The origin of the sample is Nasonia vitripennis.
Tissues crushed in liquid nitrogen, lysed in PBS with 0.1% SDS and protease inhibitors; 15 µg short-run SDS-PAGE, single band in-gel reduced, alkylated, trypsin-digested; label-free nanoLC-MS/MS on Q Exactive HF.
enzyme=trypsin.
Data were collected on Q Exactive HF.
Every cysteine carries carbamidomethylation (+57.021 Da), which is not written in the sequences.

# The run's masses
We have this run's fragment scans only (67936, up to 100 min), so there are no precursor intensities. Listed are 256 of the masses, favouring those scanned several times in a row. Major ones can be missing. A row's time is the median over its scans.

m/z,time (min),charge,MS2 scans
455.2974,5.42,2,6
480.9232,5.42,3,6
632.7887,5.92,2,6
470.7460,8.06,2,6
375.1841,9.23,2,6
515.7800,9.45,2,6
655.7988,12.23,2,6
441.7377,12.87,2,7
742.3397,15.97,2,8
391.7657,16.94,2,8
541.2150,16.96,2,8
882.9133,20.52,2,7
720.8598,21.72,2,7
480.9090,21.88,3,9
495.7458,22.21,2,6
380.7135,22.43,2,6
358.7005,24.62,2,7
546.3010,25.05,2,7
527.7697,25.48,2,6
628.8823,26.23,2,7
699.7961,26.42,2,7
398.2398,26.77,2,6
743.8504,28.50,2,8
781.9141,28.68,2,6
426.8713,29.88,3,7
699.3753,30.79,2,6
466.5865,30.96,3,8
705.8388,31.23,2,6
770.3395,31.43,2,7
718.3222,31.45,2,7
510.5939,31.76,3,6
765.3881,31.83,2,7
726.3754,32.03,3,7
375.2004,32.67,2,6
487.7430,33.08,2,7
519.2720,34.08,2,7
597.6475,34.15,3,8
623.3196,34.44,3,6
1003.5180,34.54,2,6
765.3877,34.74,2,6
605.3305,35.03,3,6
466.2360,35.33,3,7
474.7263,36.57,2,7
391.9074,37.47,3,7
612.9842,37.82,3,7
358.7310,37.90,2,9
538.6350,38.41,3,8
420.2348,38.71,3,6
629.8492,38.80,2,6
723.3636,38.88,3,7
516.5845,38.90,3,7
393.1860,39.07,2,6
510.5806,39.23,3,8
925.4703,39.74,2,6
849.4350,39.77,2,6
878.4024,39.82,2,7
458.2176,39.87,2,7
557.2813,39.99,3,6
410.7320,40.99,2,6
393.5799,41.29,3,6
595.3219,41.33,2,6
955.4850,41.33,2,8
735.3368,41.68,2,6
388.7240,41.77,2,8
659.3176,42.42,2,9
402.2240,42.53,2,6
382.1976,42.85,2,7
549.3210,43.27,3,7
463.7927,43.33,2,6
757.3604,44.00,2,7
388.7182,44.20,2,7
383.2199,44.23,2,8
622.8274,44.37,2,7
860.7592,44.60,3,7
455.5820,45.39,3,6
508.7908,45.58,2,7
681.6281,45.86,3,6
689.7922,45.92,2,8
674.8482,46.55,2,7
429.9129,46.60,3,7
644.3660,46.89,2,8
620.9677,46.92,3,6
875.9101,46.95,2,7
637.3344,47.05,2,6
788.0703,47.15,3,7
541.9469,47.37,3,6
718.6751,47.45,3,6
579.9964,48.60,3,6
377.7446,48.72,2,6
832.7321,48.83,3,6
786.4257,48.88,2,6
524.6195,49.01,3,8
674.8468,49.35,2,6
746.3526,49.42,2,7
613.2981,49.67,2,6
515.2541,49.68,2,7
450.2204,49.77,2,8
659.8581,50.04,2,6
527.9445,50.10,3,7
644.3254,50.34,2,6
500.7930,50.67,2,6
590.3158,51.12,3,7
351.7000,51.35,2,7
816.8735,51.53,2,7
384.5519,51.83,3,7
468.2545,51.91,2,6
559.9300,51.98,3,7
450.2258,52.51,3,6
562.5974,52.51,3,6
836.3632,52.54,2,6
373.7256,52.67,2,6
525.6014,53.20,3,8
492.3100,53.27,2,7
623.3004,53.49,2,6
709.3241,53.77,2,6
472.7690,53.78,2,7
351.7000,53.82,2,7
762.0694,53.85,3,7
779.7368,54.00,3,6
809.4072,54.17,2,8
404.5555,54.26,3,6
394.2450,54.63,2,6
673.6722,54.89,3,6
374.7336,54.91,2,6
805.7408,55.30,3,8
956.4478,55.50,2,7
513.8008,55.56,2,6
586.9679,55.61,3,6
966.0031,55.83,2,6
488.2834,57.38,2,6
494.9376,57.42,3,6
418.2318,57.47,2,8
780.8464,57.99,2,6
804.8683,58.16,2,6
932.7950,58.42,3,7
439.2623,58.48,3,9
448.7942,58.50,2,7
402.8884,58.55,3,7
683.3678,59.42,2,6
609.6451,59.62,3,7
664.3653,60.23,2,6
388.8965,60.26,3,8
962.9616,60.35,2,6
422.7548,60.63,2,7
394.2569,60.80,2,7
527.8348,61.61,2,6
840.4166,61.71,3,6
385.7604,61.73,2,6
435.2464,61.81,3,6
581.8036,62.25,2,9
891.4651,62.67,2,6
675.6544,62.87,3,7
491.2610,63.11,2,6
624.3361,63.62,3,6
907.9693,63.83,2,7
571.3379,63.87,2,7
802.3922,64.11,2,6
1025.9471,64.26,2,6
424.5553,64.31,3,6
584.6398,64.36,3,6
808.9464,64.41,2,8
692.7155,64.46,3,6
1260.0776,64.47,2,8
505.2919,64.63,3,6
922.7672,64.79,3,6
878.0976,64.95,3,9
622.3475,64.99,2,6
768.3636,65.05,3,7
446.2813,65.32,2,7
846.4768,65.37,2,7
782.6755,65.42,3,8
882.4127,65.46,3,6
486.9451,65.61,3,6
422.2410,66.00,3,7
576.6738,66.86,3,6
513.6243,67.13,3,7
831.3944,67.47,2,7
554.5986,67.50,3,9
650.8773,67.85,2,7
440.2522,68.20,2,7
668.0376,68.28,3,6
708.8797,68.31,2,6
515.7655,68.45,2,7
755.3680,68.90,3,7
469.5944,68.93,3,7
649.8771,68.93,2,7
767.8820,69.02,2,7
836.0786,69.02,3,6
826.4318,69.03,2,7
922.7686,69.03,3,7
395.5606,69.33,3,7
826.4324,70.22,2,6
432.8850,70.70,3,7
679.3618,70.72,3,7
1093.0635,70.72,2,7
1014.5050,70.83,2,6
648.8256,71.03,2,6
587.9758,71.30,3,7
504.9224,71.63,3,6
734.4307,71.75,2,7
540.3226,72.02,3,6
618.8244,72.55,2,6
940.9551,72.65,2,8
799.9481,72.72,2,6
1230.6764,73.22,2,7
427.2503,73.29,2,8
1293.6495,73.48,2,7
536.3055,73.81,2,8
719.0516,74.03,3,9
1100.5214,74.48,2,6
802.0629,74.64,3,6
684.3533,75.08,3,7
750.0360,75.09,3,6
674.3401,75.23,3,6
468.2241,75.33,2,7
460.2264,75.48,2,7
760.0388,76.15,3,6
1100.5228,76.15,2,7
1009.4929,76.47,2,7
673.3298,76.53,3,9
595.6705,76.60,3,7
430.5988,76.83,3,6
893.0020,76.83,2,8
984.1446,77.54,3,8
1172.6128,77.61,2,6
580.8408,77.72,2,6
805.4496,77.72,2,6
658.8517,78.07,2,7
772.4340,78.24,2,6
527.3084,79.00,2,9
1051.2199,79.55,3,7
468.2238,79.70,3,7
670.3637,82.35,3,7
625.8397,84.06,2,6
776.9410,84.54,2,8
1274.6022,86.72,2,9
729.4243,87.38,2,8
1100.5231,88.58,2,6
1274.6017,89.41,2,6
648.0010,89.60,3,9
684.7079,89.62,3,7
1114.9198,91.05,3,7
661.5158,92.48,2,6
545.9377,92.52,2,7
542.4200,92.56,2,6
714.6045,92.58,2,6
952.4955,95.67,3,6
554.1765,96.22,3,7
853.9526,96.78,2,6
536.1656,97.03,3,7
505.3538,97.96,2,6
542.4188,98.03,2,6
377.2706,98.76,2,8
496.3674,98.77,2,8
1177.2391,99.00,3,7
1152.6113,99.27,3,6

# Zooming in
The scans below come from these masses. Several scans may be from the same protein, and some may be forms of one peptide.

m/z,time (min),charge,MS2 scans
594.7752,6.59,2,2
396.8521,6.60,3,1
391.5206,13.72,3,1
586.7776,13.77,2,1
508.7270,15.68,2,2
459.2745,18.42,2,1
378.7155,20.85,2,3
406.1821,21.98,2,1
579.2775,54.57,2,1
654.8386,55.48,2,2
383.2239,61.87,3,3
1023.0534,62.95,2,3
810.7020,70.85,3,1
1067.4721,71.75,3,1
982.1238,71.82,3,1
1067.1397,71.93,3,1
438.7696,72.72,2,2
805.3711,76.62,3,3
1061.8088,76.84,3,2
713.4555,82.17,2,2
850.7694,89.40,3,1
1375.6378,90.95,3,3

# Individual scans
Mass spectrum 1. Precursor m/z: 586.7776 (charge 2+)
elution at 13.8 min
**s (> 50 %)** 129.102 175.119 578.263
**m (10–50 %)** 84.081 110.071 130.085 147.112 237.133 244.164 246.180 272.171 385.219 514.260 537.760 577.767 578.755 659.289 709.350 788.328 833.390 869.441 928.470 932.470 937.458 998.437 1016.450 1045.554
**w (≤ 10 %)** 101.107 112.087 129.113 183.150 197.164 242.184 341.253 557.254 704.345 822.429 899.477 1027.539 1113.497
Fragment matches: {"175.119": "y1", "659.289": "y5", "788.328": "y6", "1016.450": "y8", "385.219": "b3", "514.260": "b4", "998.437": "b8", "129.113": "a1", "577.767": "prec-H2O++", "578.263": "prec-NH3++", "110.071": "immonium H", "112.087": "immonium R-NH3"}
Potential peptides:
- RIDEHMTDR 99%
Source protein: Glycogen debranching enzyme (A0A7M7IZC2)
Likely co-fragmented peptide: KLVEQNSEVK (2+), giving y1 147.112, b2 242.184, y2 246.180, b3 341.253, b8 928.470, y8 932.470, b9 1027.539, y9 1045.554

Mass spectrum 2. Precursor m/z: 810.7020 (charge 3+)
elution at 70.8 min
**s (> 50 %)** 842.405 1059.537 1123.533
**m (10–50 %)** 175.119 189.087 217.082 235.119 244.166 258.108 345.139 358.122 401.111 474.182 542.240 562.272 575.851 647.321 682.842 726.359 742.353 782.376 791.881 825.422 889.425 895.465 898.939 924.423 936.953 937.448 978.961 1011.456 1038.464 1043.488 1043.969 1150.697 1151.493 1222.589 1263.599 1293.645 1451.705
Fragment matches: {"175.119": "y1", "542.240": "y4", "742.353": "y6", "889.425": "y7", "1123.533": "y9", "562.272": "y9++", "1293.645": "y11", "647.321": "y11++", "682.842": "y12++", "1451.705": "y13", "726.359": "y13++", "791.881": "y14++", "842.405": "y15++", "898.939": "y16++", "978.961": "y17++", "1043.488": "y18++", "217.082": "b2", "345.139": "b3", "474.182": "b4", "825.422": "y7-CH4SO", "1059.537": "y9-CH4SO", "189.087": "a2", "235.119": "PH internal", "258.108": "EQ internal"}
Potential peptides:
- SEQECLTMSAGLPHFTVGYM(+15.99)R 99%
Source protein: Glycogen debranching enzyme (A0A7M7IZC2)

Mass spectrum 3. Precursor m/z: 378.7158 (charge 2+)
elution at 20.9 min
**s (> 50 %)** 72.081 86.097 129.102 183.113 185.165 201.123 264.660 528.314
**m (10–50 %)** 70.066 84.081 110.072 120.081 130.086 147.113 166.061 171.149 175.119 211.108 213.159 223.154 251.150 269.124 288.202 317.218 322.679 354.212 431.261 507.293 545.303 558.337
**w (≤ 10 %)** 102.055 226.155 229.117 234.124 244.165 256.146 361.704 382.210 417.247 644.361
Fragment matches: {"147.113": "y1", "317.218": "y3", "431.261": "y4", "528.314": "y5", "264.660": "y5++", "229.117": "b2", "129.102": "y1-H2O", "130.086": "y1-NH3", "256.146": "y5-NH3++", "211.108": "b2-H2O", "102.055": "a1", "201.123": "a2", "269.124": "PNG internal", "382.210": "PNGL internal", "70.066": "immonium P", "72.081": "immonium V", "84.081": "immonium K-NH3", "86.097": "immonium L/I"}
Potential peptides:
- EVPNGLK 98%
Source protein: Glycogen debranching enzyme (A0A7M7IZC2)

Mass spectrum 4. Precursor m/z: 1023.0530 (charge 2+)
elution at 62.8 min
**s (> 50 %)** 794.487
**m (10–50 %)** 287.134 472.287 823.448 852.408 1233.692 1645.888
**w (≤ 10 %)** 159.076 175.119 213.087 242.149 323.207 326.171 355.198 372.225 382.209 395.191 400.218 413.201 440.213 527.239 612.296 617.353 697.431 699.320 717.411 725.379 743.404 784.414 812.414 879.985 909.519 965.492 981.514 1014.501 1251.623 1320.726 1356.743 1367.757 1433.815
Fragment matches: {"175.119": "y1", "472.287": "y4", "697.431": "y6", "794.487": "y7", "909.519": "y8", "1233.692": "y11", "617.353": "y11++", "1320.726": "y12", "1433.815": "y13", "717.411": "y13++", "1645.888": "y15", "823.448": "y15++", "879.985": "y16++", "159.076": "b2", "287.134": "b3", "400.218": "b4", "612.296": "b6", "725.379": "b7", "812.414": "b8", "1251.623": "b12", "382.209": "b4-H2O", "372.225": "a4", "784.414": "a8", "213.087": "PD internal", "242.149": "QL internal", "323.207": "PPK internal", "326.171": "LPD internal", "413.201": "PDLS internal", "440.213": "PNLD internal"}
Potential peptides:
- SAQLPDLSPNLDPPKPSIR 99%
Source protein: Glycogen debranching enzyme (A0A7M7IZC2)

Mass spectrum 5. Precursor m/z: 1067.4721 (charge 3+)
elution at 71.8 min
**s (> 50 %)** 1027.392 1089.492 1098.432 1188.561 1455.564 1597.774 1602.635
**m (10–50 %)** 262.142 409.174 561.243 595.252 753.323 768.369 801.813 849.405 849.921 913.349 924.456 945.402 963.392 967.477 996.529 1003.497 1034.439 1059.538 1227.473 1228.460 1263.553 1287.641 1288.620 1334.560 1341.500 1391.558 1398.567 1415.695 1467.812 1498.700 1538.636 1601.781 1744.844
Fragment matches: {"262.142": "y2", "409.174": "y3", "595.252": "y4", "753.323": "y6", "913.349": "y7", "1027.392": "y8", "1098.432": "y9", "1227.473": "y10", "1341.500": "y11", "1398.567": "y12", "1455.564": "y13", "1602.635": "y14", "801.813": "y14++", "1263.553": "y23++", "561.243": "b5", "967.477": "b9", "1498.700": "b14", "1597.774": "b15", "1744.844": "b16", "963.392": "y8-CH4SO", "1034.439": "y9-CH4SO", "1391.558": "y13-CH4SO", "1538.636": "y14-CH4SO"}
Potential peptides:
- GFNNQIGVHPETGFVFGGNEANCGTWM(+15.99)DK isolated at M+1 98%
Source protein: Glycogen debranching enzyme (A0A7M7IZC2)

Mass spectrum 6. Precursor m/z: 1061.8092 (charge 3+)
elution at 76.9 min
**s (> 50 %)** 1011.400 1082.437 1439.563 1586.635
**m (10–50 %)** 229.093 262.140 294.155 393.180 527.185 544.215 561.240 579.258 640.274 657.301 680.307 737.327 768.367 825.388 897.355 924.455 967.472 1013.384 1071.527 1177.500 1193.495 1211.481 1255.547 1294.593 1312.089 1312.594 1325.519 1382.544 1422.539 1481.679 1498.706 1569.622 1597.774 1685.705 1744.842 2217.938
Fragment matches: {"262.140": "y2", "393.180": "y3", "579.258": "y4", "680.307": "y5", "737.327": "y6", "897.355": "y7", "1011.400": "y8", "1082.437": "y9", "1211.481": "y10", "1325.519": "y11", "1382.544": "y12", "1439.563": "y13", "1586.635": "y14", "1685.705": "y15", "1177.500": "y21++", "1255.547": "y23++", "1312.089": "y24++", "561.240": "b5", "967.472": "b9", "1498.706": "b14", "1597.774": "b15", "1744.842": "b16", "1422.539": "y13-NH3", "544.215": "b5-NH3", "657.301": "b6-NH3", "1481.679": "b14-NH3", "229.093": "NN internal", "294.155": "GVH internal", "1312.594": "y24++ isotope"}
Potential peptides:
- GFNNQIGVHPETGFVFGGNEANCGTWMDK 99%
Source protein: Glycogen debranching enzyme (A0A7M7IZC2)

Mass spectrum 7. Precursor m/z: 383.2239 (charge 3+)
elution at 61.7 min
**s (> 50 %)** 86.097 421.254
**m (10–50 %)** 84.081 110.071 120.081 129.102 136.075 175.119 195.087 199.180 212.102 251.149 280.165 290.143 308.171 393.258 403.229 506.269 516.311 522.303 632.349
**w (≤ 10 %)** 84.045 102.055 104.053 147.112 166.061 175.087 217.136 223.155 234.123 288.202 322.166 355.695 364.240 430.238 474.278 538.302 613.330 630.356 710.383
Fragment matches: {"175.119": "y1", "290.143": "y2", "403.229": "y3", "516.311": "y4", "630.356": "y5", "195.087": "b2", "308.171": "b3", "421.254": "b4", "632.349": "b6", "613.330": "y5-NH3", "710.383": "y6-NH3", "355.695": "y6-NH3++", "393.258": "a4", "212.102": "PN internal", "86.097": "immonium L/I", "110.071": "immonium H"}
Potential peptides:
- HGLIPNLLDR 99%
Source protein: Glycogen debranching enzyme (A0A7M7IZC2)

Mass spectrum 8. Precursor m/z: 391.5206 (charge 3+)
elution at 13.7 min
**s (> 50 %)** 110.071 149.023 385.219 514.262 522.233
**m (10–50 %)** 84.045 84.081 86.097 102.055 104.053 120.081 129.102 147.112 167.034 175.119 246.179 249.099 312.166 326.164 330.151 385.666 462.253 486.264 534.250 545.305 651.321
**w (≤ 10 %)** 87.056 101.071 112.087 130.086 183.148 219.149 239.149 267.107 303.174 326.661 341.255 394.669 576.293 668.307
The same neutral mass as scan 1, at another charge and at about the same time. Shared peaks include that scan's b3, b4 and y1.
Fragment matches: {"175.119": "y1", "522.233": "y4", "330.151": "y5++", "394.669": "y6++", "385.219": "b3", "514.262": "b4", "651.321": "b5", "326.164": "b5++", "385.666": "y6-H2O++", "486.264": "a4", "249.099": "EH-H2O internal", "267.107": "EH internal", "84.045": "immonium E-H2O", "86.097": "immonium L/I", "102.055": "immonium E", "104.053": "immonium M", "110.071": "immonium H", "112.087": "immonium R-NH3"}
Potential peptides:
- RIDEHMTDR 99%
Source protein: Glycogen debranching enzyme (A0A7M7IZC2)

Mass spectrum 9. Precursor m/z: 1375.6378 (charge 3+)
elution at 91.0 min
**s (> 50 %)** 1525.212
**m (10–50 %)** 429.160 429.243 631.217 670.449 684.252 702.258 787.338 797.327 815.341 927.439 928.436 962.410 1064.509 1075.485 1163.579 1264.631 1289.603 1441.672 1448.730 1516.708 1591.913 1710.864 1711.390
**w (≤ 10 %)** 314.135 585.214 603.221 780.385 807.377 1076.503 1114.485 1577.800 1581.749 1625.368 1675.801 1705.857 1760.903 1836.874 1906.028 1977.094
Fragment matches: {"780.385": "y6", "927.439": "y7", "1064.509": "y8", "1163.579": "y9", "1264.631": "y10", "1448.730": "y12", "1577.800": "y13", "1705.857": "y14", "1836.874": "y15", "1525.212": "y27++", "1581.749": "y28++", "962.410": "b9", "1075.485": "b10", "1289.603": "y22-H2O++", "1516.708": "y27-NH3++", "314.135": "PTD internal", "429.160": "PTDD internal", "631.217": "PTDDSD internal", "928.436": "y7 isotope"}
Potential peptides:
- LFPTDDSDALPAGEVDETLSDVMQEALTVHFQGLCFR isolated at M+1 90%
Source protein: Glycogen debranching enzyme (A0A7M7IZC2)

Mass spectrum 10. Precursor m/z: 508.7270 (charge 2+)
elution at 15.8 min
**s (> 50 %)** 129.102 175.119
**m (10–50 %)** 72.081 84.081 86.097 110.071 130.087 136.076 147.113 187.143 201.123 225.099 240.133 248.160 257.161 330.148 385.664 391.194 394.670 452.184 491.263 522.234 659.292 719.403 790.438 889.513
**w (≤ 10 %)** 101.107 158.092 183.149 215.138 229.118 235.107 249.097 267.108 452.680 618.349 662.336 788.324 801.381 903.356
Compared with scan 8, this peptide measures about 156.10 Da lighter. The peaks in common include scan 8's y1, y4, y5++ and y6++. Shifted by that mass: scan 8's b3 to 229.118 (b2 here).
Fragment matches: {"175.119": "y1", "391.194": "y3", "522.234": "y4", "659.292": "y5", "330.148": "y5++", "788.324": "y6", "394.670": "y6++", "903.356": "y7", "452.184": "y7++", "229.118": "b2", "158.092": "y1-NH3", "385.664": "y6-H2O++", "201.123": "a2", "86.097": "immonium L/I", "110.071": "immonium H"}
Potential peptides:
- IDEHMTDR 99%
Source protein: Glycogen debranching enzyme (A0A7M7IZC2)

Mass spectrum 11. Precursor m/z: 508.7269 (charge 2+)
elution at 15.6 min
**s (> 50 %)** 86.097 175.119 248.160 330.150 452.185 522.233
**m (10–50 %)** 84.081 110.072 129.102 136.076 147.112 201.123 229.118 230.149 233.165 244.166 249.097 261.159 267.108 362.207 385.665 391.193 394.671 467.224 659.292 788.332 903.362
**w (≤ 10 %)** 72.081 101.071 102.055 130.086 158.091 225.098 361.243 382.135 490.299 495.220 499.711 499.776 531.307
The same precursor as scan 10 and at about the same time. Recurring here: that scan's y3, y4, y5, y5++, y6, y6++, y7 and y7++.
Fragment matches: {"175.119": "y1", "391.193": "y3", "522.233": "y4", "659.292": "y5", "330.150": "y5++", "788.332": "y6", "394.671": "y6++", "903.362": "y7", "452.185": "y7++", "229.118": "b2", "495.220": "b4", "158.091": "y1-NH3", "385.665": "y6-H2O++", "201.123": "a2", "467.224": "a4", "249.097": "EH-H2O internal", "267.108": "EH internal", "382.135": "DEH internal", "86.097": "immonium L/I", "102.055": "immonium E", "110.072": "immonium H"}
Potential peptides:
- IDEHMTDR 99%
Source protein: Glycogen debranching enzyme (A0A7M7IZC2)

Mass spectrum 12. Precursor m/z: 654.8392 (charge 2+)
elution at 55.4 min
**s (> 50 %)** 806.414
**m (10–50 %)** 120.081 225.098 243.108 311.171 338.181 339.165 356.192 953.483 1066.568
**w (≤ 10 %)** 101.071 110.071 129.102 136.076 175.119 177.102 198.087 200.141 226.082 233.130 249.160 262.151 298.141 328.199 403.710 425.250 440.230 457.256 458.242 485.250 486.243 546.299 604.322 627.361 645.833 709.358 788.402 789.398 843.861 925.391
Fragment matches: {"175.119": "y1", "546.299": "y5", "709.358": "y6", "806.414": "y7", "403.710": "y7++", "953.483": "y8", "1066.568": "y9", "243.108": "b2", "356.192": "b3", "788.402": "y7-H2O", "225.098": "b2-H2O", "226.082": "b2-NH3", "338.181": "b3-H2O", "339.165": "b3-NH3", "485.250": "b4-H2O", "101.071": "a1", "328.199": "a3", "645.833": "prec-H2O++", "120.081": "immonium F", "136.076": "immonium Y"}
Potential peptides:
- QNLFPYGSVQR 99%
Source protein: Glycogen debranching enzyme (A0A7M7IZC2)

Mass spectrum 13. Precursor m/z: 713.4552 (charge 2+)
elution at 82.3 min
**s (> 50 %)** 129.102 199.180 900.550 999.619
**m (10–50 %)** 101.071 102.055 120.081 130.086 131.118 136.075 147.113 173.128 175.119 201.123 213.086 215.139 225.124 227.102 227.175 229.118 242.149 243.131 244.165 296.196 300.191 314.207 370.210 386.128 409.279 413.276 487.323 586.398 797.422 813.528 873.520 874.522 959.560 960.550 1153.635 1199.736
Fragment matches: {"147.113": "y1", "487.323": "y5", "900.550": "y9", "999.619": "y10", "1199.736": "y12", "227.175": "b2", "314.207": "b3", "129.102": "y1-H2O", "130.086": "y1-NH3", "413.276": "y4-NH3", "296.196": "b3-H2O", "409.279": "b4-H2O", "199.180": "a2", "173.128": "LS-CO internal", "201.123": "LS internal", "300.191": "SLV internal", "101.071": "immonium Q"}
Potential peptides:
- LLSLVSVQVGGIIK 99%
Source protein: Glycogen debranching enzyme (A0A7M7IZC2)

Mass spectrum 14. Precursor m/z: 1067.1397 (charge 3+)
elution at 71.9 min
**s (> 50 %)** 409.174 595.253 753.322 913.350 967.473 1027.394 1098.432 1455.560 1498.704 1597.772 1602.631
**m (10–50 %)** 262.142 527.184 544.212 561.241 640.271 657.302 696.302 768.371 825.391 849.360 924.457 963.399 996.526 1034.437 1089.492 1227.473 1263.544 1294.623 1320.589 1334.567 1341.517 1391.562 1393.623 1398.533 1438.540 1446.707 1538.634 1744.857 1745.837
Relative to scan 6, this peptide measures about 15.99 Da heavier. The peaks in common include that scan's b5, b9, b14, b15 and y2. Moved by the same mass: scan 6's y3 to 409.174, y4 to 595.253, y5 to 696.302, y6 to 753.322, y7 to 913.350.
Fragment matches: {"262.142": "y2", "409.174": "y3", "595.253": "y4", "696.302": "y5", "753.322": "y6", "913.350": "y7", "1027.394": "y8", "1098.432": "y9", "1227.473": "y10", "1341.517": "y11", "1398.533": "y12", "1455.560": "y13", "1602.631": "y14", "1263.544": "y23++", "561.241": "b5", "967.473": "b9", "1294.623": "b12", "1498.704": "b14", "1597.772": "b15", "849.360": "y7-CH4SO", "963.399": "y8-CH4SO", "1034.437": "y9-CH4SO", "1391.562": "y13-CH4SO", "1438.540": "y13-NH3", "1538.634": "y14-CH4SO", "544.212": "b5-NH3", "657.302": "b6-NH3"}
Potential peptides:
- GFNNQIGVHPETGFVFGGNEANCGTWM(+15.99)DK 99%
Source protein: Glycogen debranching enzyme (A0A7M7IZC2)

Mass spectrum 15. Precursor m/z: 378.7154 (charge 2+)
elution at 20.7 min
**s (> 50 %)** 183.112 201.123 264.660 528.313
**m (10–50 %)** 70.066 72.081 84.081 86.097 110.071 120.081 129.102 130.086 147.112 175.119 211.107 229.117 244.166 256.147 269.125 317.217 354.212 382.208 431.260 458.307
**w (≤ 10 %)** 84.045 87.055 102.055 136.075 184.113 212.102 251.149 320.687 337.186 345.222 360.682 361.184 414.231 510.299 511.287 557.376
The same precursor as scan 3 and at about the same time. Shared peaks include that scan's b2, y1, y3, y4, y5 and y5++.
Fragment matches: {"147.112": "y1", "317.217": "y3", "431.260": "y4", "528.313": "y5", "264.660": "y5++", "229.117": "b2", "129.102": "y1-H2O", "130.086": "y1-NH3", "414.231": "y4-NH3", "511.287": "y5-NH3", "256.147": "y5-NH3++", "211.107": "b2-H2O", "102.055": "a1", "201.123": "a2", "212.102": "PN internal", "269.125": "PNG internal", "382.208": "PNGL internal", "70.066": "immonium P", "72.081": "immonium V", "84.045": "immonium E-H2O", "84.081": "immonium K-NH3", "86.097": "immonium L/I", "87.055": "immonium N"}
Potential peptides:
- EVPNGLK 98%
Source protein: Glycogen debranching enzyme (A0A7M7IZC2)

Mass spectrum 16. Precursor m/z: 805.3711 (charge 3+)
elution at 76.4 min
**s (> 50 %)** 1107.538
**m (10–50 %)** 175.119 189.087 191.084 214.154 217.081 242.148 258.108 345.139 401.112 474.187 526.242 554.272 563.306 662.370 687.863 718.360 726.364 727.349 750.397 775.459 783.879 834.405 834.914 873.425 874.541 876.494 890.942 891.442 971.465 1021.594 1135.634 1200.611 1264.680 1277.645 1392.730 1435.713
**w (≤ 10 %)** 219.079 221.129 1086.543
Compared with scan 2, this peptide measures about 15.99 Da lighter. The peaks in common include that scan's b2, b3, b4 and y1. Moved by the same mass, divided by the ion's charge: scan 2's y4 to 526.242, y6 to 726.364, y7 to 873.425, y9 to 1107.538, y9++ to 554.272.
Fragment matches: {"175.119": "y1", "526.242": "y4", "726.364": "y6", "873.425": "y7", "1107.538": "y9", "554.272": "y9++", "1277.645": "y11", "1435.713": "y13", "718.360": "y13++", "783.879": "y14++", "834.405": "y15++", "890.942": "y16++", "217.081": "b2", "345.139": "b3", "474.187": "b4", "189.087": "a2", "191.084": "MS-CO internal", "219.079": "MS internal", "242.148": "AGL internal", "258.108": "EQ internal", "834.914": "y15++ isotope", "891.442": "y16++ isotope"}
Potential peptides:
- SEQECLTMSAGLPHFTVGYMR 99%
Source protein: Glycogen debranching enzyme (A0A7M7IZC2)

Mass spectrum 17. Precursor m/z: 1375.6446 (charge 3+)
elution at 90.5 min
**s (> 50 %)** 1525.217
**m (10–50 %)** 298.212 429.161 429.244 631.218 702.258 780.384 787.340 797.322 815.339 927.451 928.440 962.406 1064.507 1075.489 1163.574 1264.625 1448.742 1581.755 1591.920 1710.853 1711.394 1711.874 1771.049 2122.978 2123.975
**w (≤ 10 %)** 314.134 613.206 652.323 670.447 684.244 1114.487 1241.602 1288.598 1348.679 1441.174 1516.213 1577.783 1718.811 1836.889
Fragment matches: {"652.323": "y5", "780.384": "y6", "927.451": "y7", "1064.507": "y8", "1163.574": "y9", "1264.625": "y10", "1448.742": "y12", "1577.783": "y13", "1836.889": "y15", "1441.174": "y25++", "1525.217": "y27++", "1581.755": "y28++", "1288.598": "y35+++", "962.406": "b9", "1075.489": "b10", "1516.213": "y27-H2O++", "314.134": "PTD internal", "429.161": "PTDD internal", "631.218": "PTDDSD internal"}
Potential peptides:
- LFPTDDSDALPAGEVDETLSDVMQEALTVHFQGLCFR isolated at M+1 90%
Source protein: Glycogen debranching enzyme (A0A7M7IZC2)

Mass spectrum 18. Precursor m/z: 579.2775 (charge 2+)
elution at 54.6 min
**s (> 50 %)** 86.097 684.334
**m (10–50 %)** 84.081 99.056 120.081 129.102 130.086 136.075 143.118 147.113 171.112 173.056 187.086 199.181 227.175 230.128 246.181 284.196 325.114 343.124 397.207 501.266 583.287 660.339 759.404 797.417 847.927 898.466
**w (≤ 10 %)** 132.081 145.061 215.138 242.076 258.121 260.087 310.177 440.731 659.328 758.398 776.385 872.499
Fragment matches: {"147.113": "y1", "310.177": "y2", "397.207": "y3", "583.287": "y4", "684.334": "y5", "797.417": "y6", "898.466": "y7", "173.056": "b2", "260.087": "b3", "129.102": "y1-H2O", "130.086": "y1-NH3", "440.731": "y7-H2O++", "242.076": "b3-H2O", "343.124": "b4-H2O", "145.061": "a2", "215.138": "TI internal", "84.081": "immonium K-NH3", "86.097": "immonium L/I", "136.075": "immonium Y"}
Potential peptides:
- DGSTITWSYK 99%
Source protein: Glycogen debranching enzyme (A0A7M7IZC2)

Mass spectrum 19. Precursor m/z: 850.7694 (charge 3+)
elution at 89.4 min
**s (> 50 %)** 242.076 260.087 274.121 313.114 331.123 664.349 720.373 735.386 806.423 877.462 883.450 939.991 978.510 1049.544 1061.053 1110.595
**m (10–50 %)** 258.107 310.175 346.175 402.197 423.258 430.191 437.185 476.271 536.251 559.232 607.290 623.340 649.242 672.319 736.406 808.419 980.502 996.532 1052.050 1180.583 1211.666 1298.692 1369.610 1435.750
Fragment matches: {"310.175": "y2", "423.258": "y3", "623.340": "y5", "1211.666": "y10", "1298.692": "y11", "1435.750": "y12", "883.450": "y15++", "939.991": "y16++", "996.532": "y17++", "1061.053": "y18++", "1110.595": "y19++", "260.087": "b3", "331.123": "b4", "430.191": "b5", "559.232": "b6", "672.319": "b7", "980.502": "y8-NH3", "1052.050": "y18-H2O++", "242.076": "b3-H2O", "313.114": "b4-H2O", "402.197": "a5"}
Potential peptides:
- DGSAVEIIGLCHSTLNFLAELYK 99%
Source protein: Glycogen debranching enzyme (A0A7M7IZC2)
Likely co-fragmented peptide: LCYVALDFEQEMATAAASTSLEK (3+), giving b2 274.121, b3 437.185, y4 476.271, b4 536.251, b5 607.290, y6 664.349, b6 720.373, y7 735.386, y8 806.423, y9 877.462, y10 978.510, y11 1049.544, y12 1180.583

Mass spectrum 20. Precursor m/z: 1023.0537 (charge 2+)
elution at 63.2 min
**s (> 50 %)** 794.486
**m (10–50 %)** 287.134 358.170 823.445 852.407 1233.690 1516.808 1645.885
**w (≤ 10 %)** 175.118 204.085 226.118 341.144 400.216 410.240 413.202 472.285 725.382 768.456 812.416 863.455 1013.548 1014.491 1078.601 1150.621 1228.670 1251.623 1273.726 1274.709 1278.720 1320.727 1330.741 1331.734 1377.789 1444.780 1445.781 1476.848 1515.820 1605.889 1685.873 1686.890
Same precursor as scan 4 and at about the same time. Shared peaks include that scan's b12, y1, y4, y7, y11, y12, y15 and y15++.
Fragment matches: {"175.118": "y1", "472.285": "y4", "794.486": "y7", "1233.690": "y11", "1320.727": "y12", "1645.885": "y15", "823.445": "y15++", "287.134": "b3", "400.216": "b4", "725.382": "b7", "812.416": "b8", "1251.623": "b12", "410.240": "AQLP internal", "413.202": "PDLS internal"}
Potential peptides:
- SAQLPDLSPNLDPPKPSIR 90%
Source protein: Glycogen debranching enzyme (A0A7M7IZC2)

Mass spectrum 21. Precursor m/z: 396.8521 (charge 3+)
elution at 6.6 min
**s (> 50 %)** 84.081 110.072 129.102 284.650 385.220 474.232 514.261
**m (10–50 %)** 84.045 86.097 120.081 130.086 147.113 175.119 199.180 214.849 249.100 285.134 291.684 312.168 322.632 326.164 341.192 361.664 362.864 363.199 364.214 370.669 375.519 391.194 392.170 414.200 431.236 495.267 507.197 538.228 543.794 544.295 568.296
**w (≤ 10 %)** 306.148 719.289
Compared with scan 1, this peptide measures about 15.99 Da heavier. Shared peaks include that scan's b3, b4 and y1.
Fragment matches: {"175.119": "y1", "391.194": "y3", "538.228": "y4", "385.220": "b3", "514.261": "b4", "326.164": "b5++", "474.232": "y4-CH4SO", "375.519": "prec-CH4SO+++", "84.045": "immonium E-H2O", "86.097": "immonium L/I", "110.072": "immonium H"}
Potential peptides:
- RIDEHM(+15.99)TDR 99%
Source protein: Glycogen debranching enzyme (A0A7M7IZC2)

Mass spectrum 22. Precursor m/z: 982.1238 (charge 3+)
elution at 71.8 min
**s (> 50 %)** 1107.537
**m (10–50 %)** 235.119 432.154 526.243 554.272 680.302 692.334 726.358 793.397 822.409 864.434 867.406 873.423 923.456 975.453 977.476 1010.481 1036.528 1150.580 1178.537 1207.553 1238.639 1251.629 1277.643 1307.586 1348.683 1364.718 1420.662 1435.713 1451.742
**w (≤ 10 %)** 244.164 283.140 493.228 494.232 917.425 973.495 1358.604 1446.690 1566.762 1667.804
Fragment matches: {"235.119": "y3++", "526.243": "y4", "726.358": "y6", "873.423": "y7", "1010.481": "y8", "1107.537": "y9", "554.272": "y9++", "1277.643": "y11", "1348.683": "y12", "1435.713": "y13", "1566.762": "y14", "1667.804": "y15", "1207.553": "y21++", "975.453": "prec-H2O+++"}
Potential peptides:
- EVDGKSEQECLTMSAGLPHFTVGYMR isolated at M+2 90%
Source protein: Glycogen debranching enzyme (A0A7M7IZC2)

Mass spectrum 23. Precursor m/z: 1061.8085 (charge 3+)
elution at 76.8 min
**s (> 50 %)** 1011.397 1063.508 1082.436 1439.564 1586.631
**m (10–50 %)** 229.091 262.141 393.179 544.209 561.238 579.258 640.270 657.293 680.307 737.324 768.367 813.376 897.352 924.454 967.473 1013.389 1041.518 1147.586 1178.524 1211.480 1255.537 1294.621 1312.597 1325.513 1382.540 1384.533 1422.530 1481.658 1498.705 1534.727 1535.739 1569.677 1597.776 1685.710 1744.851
The same precursor as scan 6 and at about the same time. The peaks in common include that scan's y9, y10, y11, y12, y13, y14, y15 and y23++.
Fragment matches: {"262.141": "y2", "393.179": "y3", "579.258": "y4", "680.307": "y5", "737.324": "y6", "897.352": "y7", "1011.397": "y8", "1082.436": "y9", "1211.480": "y10", "1325.513": "y11", "1382.540": "y12", "1439.564": "y13", "1586.631": "y14", "1685.710": "y15", "1255.537": "y23++", "561.238": "b5", "967.473": "b9", "1294.621": "b12", "1498.705": "b14", "1597.776": "b15", "1744.851": "b16", "1422.530": "y13-NH3", "544.209": "b5-NH3", "657.293": "b6-NH3", "813.376": "b8-NH3", "1481.658": "b14-NH3", "229.091": "NN internal"}
Potential peptides:
- GFNNQIGVHPETGFVFGGNEANCGTWMDK 99%
Source protein: Glycogen debranching enzyme (A0A7M7IZC2)

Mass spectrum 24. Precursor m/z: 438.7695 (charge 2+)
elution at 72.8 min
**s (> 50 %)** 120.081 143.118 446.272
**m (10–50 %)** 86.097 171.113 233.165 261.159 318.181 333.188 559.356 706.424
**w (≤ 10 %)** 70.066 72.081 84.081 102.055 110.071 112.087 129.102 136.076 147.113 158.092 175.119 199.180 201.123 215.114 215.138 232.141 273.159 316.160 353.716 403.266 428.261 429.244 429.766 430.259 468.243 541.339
Fragment matches: {"175.119": "y1", "232.141": "y2", "333.188": "y3", "446.272": "y4", "559.356": "y5", "706.424": "y6", "353.716": "y6++", "171.113": "b2", "318.181": "b3", "158.092": "y1-NH3", "215.114": "y2-NH3", "316.160": "y3-NH3", "428.261": "y4-H2O", "429.244": "y4-NH3", "143.118": "a2", "429.766": "prec-H2O++", "430.259": "prec-NH3++", "215.138": "LT internal", "233.165": "LF-CO internal", "261.159": "LF internal", "86.097": "immonium L/I", "112.087": "immonium R-NH3", "120.081": "immonium F"}
Potential peptides:
- GLFLLTGR 99%
Source protein: Glycogen debranching enzyme (A0A7M7IZC2)

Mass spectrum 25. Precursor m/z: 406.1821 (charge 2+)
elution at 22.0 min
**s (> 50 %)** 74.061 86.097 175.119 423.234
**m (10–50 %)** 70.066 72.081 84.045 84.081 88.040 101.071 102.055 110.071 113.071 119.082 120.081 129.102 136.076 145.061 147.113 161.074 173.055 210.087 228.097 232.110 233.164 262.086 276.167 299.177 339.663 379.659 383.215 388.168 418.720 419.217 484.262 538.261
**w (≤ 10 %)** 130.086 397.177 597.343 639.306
Fragment matches: {"175.119": "y1", "276.167": "y2", "423.234": "y3", "538.261": "y4", "639.306": "y5", "173.055": "b2", "339.663": "y6-H2O++", "88.040": "a1", "145.061": "a2", "397.177": "prec-H2O++", "74.061": "immonium T", "120.081": "immonium F"}
Potential peptides:
- DGTDFTR 99%
Source protein: Glycogen debranching enzyme (A0A7M7IZC2)

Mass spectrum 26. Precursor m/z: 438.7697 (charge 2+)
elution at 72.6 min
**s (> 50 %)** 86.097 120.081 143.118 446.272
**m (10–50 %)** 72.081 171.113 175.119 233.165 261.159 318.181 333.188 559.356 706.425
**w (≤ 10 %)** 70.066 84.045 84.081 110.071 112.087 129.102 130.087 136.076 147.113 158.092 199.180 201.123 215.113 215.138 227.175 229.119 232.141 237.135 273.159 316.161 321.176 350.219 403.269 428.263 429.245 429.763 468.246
The same precursor as scan 24 and at about the same time. Shared peaks include scan 24's b2, b3, y1, y2, y3, y4, y5 and y6.
Fragment matches: {"175.119": "y1", "232.141": "y2", "333.188": "y3", "446.272": "y4", "559.356": "y5", "706.425": "y6", "171.113": "b2", "318.181": "b3", "158.092": "y1-NH3", "215.113": "y2-NH3", "316.161": "y3-NH3", "428.263": "y4-H2O", "429.245": "y4-NH3", "143.118": "a2", "429.763": "prec-H2O++", "199.180": "LL-CO internal", "215.138": "LT internal", "227.175": "LL internal", "233.165": "LF-CO internal", "261.159": "LF internal", "86.097": "immonium L/I", "112.087": "immonium R-NH3", "120.081": "immonium F"}
Potential peptides:
- GLFLLTGR 99%
Source protein: Glycogen debranching enzyme (A0A7M7IZC2)

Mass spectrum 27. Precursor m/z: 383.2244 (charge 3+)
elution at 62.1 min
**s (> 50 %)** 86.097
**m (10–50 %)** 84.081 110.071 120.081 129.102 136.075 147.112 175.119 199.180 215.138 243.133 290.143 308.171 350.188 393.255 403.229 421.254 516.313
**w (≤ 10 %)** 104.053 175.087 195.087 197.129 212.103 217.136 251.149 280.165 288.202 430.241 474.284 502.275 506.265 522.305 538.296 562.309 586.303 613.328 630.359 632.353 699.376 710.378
Same precursor as scan 7 and at about the same time. Shared peaks include scan 7's b3, b4, b6, y1, y2, y3, y4 and y5.
Fragment matches: {"175.119": "y1", "290.143": "y2", "403.229": "y3", "516.313": "y4", "630.359": "y5", "195.087": "b2", "308.171": "b3", "421.254": "b4", "632.353": "b6", "613.328": "y5-NH3", "710.378": "y6-NH3", "212.103": "PN internal", "86.097": "immonium L/I", "110.071": "immonium H"}
Potential peptides:
- HGLIPNLLDR 99%
Source protein: Glycogen debranching enzyme (A0A7M7IZC2)

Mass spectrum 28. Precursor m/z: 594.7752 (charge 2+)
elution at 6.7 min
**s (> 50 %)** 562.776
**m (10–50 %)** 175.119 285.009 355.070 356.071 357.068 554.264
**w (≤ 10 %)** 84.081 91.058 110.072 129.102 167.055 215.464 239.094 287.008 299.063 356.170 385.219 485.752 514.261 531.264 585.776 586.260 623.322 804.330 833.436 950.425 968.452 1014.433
Same neutral mass as scan 21, in a different charge state and at about the same time. Shared peaks include that scan's b3, b4 and y1.
Fragment matches: {"175.119": "y1", "804.330": "y6", "385.219": "b3", "514.261": "b4", "1014.433": "b8", "562.776": "prec-CH4SO++", "585.776": "prec-H2O++", "586.260": "prec-NH3++", "110.072": "immonium H"}
Potential peptides:
- RIDEHM(+15.99)TDR 90%
Source protein: Glycogen debranching enzyme (A0A7M7IZC2)

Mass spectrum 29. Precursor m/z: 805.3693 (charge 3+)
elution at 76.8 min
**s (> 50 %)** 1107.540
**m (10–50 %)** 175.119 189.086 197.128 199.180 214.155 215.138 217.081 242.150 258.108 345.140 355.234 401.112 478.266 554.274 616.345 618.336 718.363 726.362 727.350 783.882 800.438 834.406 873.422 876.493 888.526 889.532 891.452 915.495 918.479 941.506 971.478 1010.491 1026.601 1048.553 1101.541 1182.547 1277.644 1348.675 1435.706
The same precursor as scan 16 and at about the same time. Recurring here: that scan's y7, y9, y9++, y11, y13, y13++, y14++ and y15++.
Fragment matches: {"175.119": "y1", "726.362": "y6", "873.422": "y7", "1010.491": "y8", "1107.540": "y9", "554.274": "y9++", "1277.644": "y11", "1348.675": "y12", "1435.706": "y13", "718.363": "y13++", "783.882": "y14++", "834.406": "y15++", "217.081": "b2", "345.140": "b3", "189.086": "a2", "197.128": "LT-H2O internal", "215.138": "LT internal", "242.150": "AGL internal", "258.108": "EQ internal"}
Potential peptides:
- SEQECLTMSAGLPHFTVGYMR 99%
Source protein: Glycogen debranching enzyme (A0A7M7IZC2)

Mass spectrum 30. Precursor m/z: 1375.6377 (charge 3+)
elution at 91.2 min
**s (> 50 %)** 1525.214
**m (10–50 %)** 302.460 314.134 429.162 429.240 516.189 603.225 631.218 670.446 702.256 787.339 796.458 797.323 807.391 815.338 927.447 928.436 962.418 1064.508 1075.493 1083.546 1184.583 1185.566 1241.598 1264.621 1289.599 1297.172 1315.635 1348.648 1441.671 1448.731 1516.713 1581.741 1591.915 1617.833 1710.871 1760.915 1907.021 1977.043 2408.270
Fragment matches: {"927.447": "y7", "1064.508": "y8", "1264.621": "y10", "1448.731": "y12", "1525.214": "y27++", "1581.741": "y28++", "962.418": "b9", "1075.493": "b10", "1289.599": "y22-H2O++", "1516.713": "y27-NH3++", "314.134": "PTD internal", "429.162": "PTDD internal", "516.189": "PTDDS internal", "631.218": "PTDDSD internal"}
Potential peptides:
- LFPTDDSDALPAGEVDETLSDVMQEALTVHFQGLCFR isolated at M+1 30%
- LFPTDDSDALPAGEVDETLSDVMQ(+0.98)EALTVHFQGLCFR 25%
Either deamidation, or the instrument picked a heavier isotope.
Source protein: Glycogen debranching enzyme (A0A7M7IZC2), if the peptide is right

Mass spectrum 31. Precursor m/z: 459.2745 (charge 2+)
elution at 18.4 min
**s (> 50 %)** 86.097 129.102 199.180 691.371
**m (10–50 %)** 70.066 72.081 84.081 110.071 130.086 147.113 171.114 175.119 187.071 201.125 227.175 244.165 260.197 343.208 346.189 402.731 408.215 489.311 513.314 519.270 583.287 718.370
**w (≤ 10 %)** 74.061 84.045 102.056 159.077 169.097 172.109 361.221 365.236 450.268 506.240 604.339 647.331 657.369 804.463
Fragment matches: {"175.119": "y1", "361.221": "y3", "489.311": "y4", "604.339": "y5", "691.371": "y6", "346.189": "y6++", "402.731": "y7++", "227.175": "b2", "343.208": "y3-H2O", "199.180": "a2", "450.268": "prec-H2O++", "201.125": "LS internal", "72.081": "immonium V", "84.081": "immonium K-NH3", "86.097": "immonium L/I"}
Potential peptides:
- LLSDKVSR 99%
Source protein: Glycogen debranching enzyme (A0A7M7IZC2)

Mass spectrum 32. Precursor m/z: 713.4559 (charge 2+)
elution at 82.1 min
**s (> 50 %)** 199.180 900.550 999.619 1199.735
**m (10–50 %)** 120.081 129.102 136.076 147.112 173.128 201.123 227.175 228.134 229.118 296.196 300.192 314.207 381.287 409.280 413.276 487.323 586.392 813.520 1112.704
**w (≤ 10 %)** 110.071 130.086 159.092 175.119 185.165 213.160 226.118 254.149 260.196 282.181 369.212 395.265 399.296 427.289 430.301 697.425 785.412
Same precursor as scan 13 and at about the same time. The peaks in common include that scan's b2, b3, y1, y5, y9, y10 and y12.
Fragment matches: {"147.112": "y1", "260.196": "y2", "430.301": "y4", "487.323": "y5", "586.392": "y6", "813.520": "y8", "900.550": "y9", "999.619": "y10", "1112.704": "y11", "1199.735": "y12", "227.175": "b2", "314.207": "b3", "427.289": "b4", "129.102": "y1-H2O", "130.086": "y1-NH3", "413.276": "y4-NH3", "697.425": "y7-NH3", "296.196": "b3-H2O", "409.280": "b4-H2O", "199.180": "a2", "399.296": "a4", "173.128": "LS-CO internal", "185.165": "LV-CO internal", "201.123": "LS internal", "213.160": "LV internal", "228.134": "VQ internal", "282.181": "SLV-H2O internal", "300.192": "SLV internal"}
Potential peptides:
- LLSLVSVQVGGIIK 99%
Source protein: Glycogen debranching enzyme (A0A7M7IZC2)

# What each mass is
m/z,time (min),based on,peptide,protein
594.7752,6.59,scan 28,RIDEHM(+15.99)TDR,Glycogen debranching enzyme (A0A7M7IZC2)
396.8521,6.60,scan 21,RIDEHM(+15.99)TDR,Glycogen debranching enzyme (A0A7M7IZC2)
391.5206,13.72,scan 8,RIDEHMTDR,Glycogen debranching enzyme (A0A7M7IZC2)
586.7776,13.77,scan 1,RIDEHMTDR,Glycogen debranching enzyme (A0A7M7IZC2)
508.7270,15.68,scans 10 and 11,IDEHMTDR,Glycogen debranching enzyme (A0A7M7IZC2)
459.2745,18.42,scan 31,LLSDKVSR,Glycogen debranching enzyme (A0A7M7IZC2)
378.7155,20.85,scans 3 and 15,EVPNGLK,Glycogen debranching enzyme (A0A7M7IZC2)
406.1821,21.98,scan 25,DGTDFTR,Glycogen debranching enzyme (A0A7M7IZC2)
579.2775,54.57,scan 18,DGSTITWSYK,Glycogen debranching enzyme (A0A7M7IZC2)
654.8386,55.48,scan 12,QNLFPYGSVQR,Glycogen debranching enzyme (A0A7M7IZC2)
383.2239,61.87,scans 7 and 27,HGLIPNLLDR,Glycogen debranching enzyme (A0A7M7IZC2)
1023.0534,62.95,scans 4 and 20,SAQLPDLSPNLDPPKPSIR,Glycogen debranching enzyme (A0A7M7IZC2)
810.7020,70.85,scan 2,SEQECLTMSAGLPHFTVGYM(+15.99)R,Glycogen debranching enzyme (A0A7M7IZC2)
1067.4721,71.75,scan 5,GFNNQIGVHPETGFVFGGNEANCGTWM(+15.99)DK isolated at M+1,Glycogen debranching enzyme (A0A7M7IZC2)
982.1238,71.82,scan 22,EVDGKSEQECLTMSAGLPHFTVGYMR isolated at M+2,Glycogen debranching enzyme (A0A7M7IZC2)
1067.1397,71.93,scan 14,GFNNQIGVHPETGFVFGGNEANCGTWM(+15.99)DK,Glycogen debranching enzyme (A0A7M7IZC2)
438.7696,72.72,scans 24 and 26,GLFLLTGR,Glycogen debranching enzyme (A0A7M7IZC2)
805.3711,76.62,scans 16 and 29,SEQECLTMSAGLPHFTVGYMR,Glycogen debranching enzyme (A0A7M7IZC2)
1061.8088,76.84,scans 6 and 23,GFNNQIGVHPETGFVFGGNEANCGTWMDK,Glycogen debranching enzyme (A0A7M7IZC2)
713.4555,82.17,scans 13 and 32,LLSLVSVQVGGIIK,Glycogen debranching enzyme (A0A7M7IZC2)
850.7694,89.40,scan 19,DGSAVEIIGLCHSTLNFLAELYK,Glycogen debranching enzyme (A0A7M7IZC2)
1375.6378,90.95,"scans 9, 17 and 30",LFPTDDSDALPAGEVDETLSDVMQEALTVHFQGLCFR isolated at M+1,Glycogen debranching enzyme (A0A7M7IZC2)

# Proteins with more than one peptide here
- Scans 1, 2, 3, 4, 5, 6, 7, 8, 9, 10, 11, 12, 13, 14, 15, 16, 17, 18, 19, 20, 21, 22, 23, 24, 25, 26, 27, 28, 29, 31 and 32: 16 peptides of Glycogen debranching enzyme (A0A7M7IZC2). These scans cover residues 1104-1169, 1181-1188, 1205-1214, 1239-1290, 1297-1334, 1352-1385 and 1389-1398 of its 1622 residues. Scan 30 may belong here too.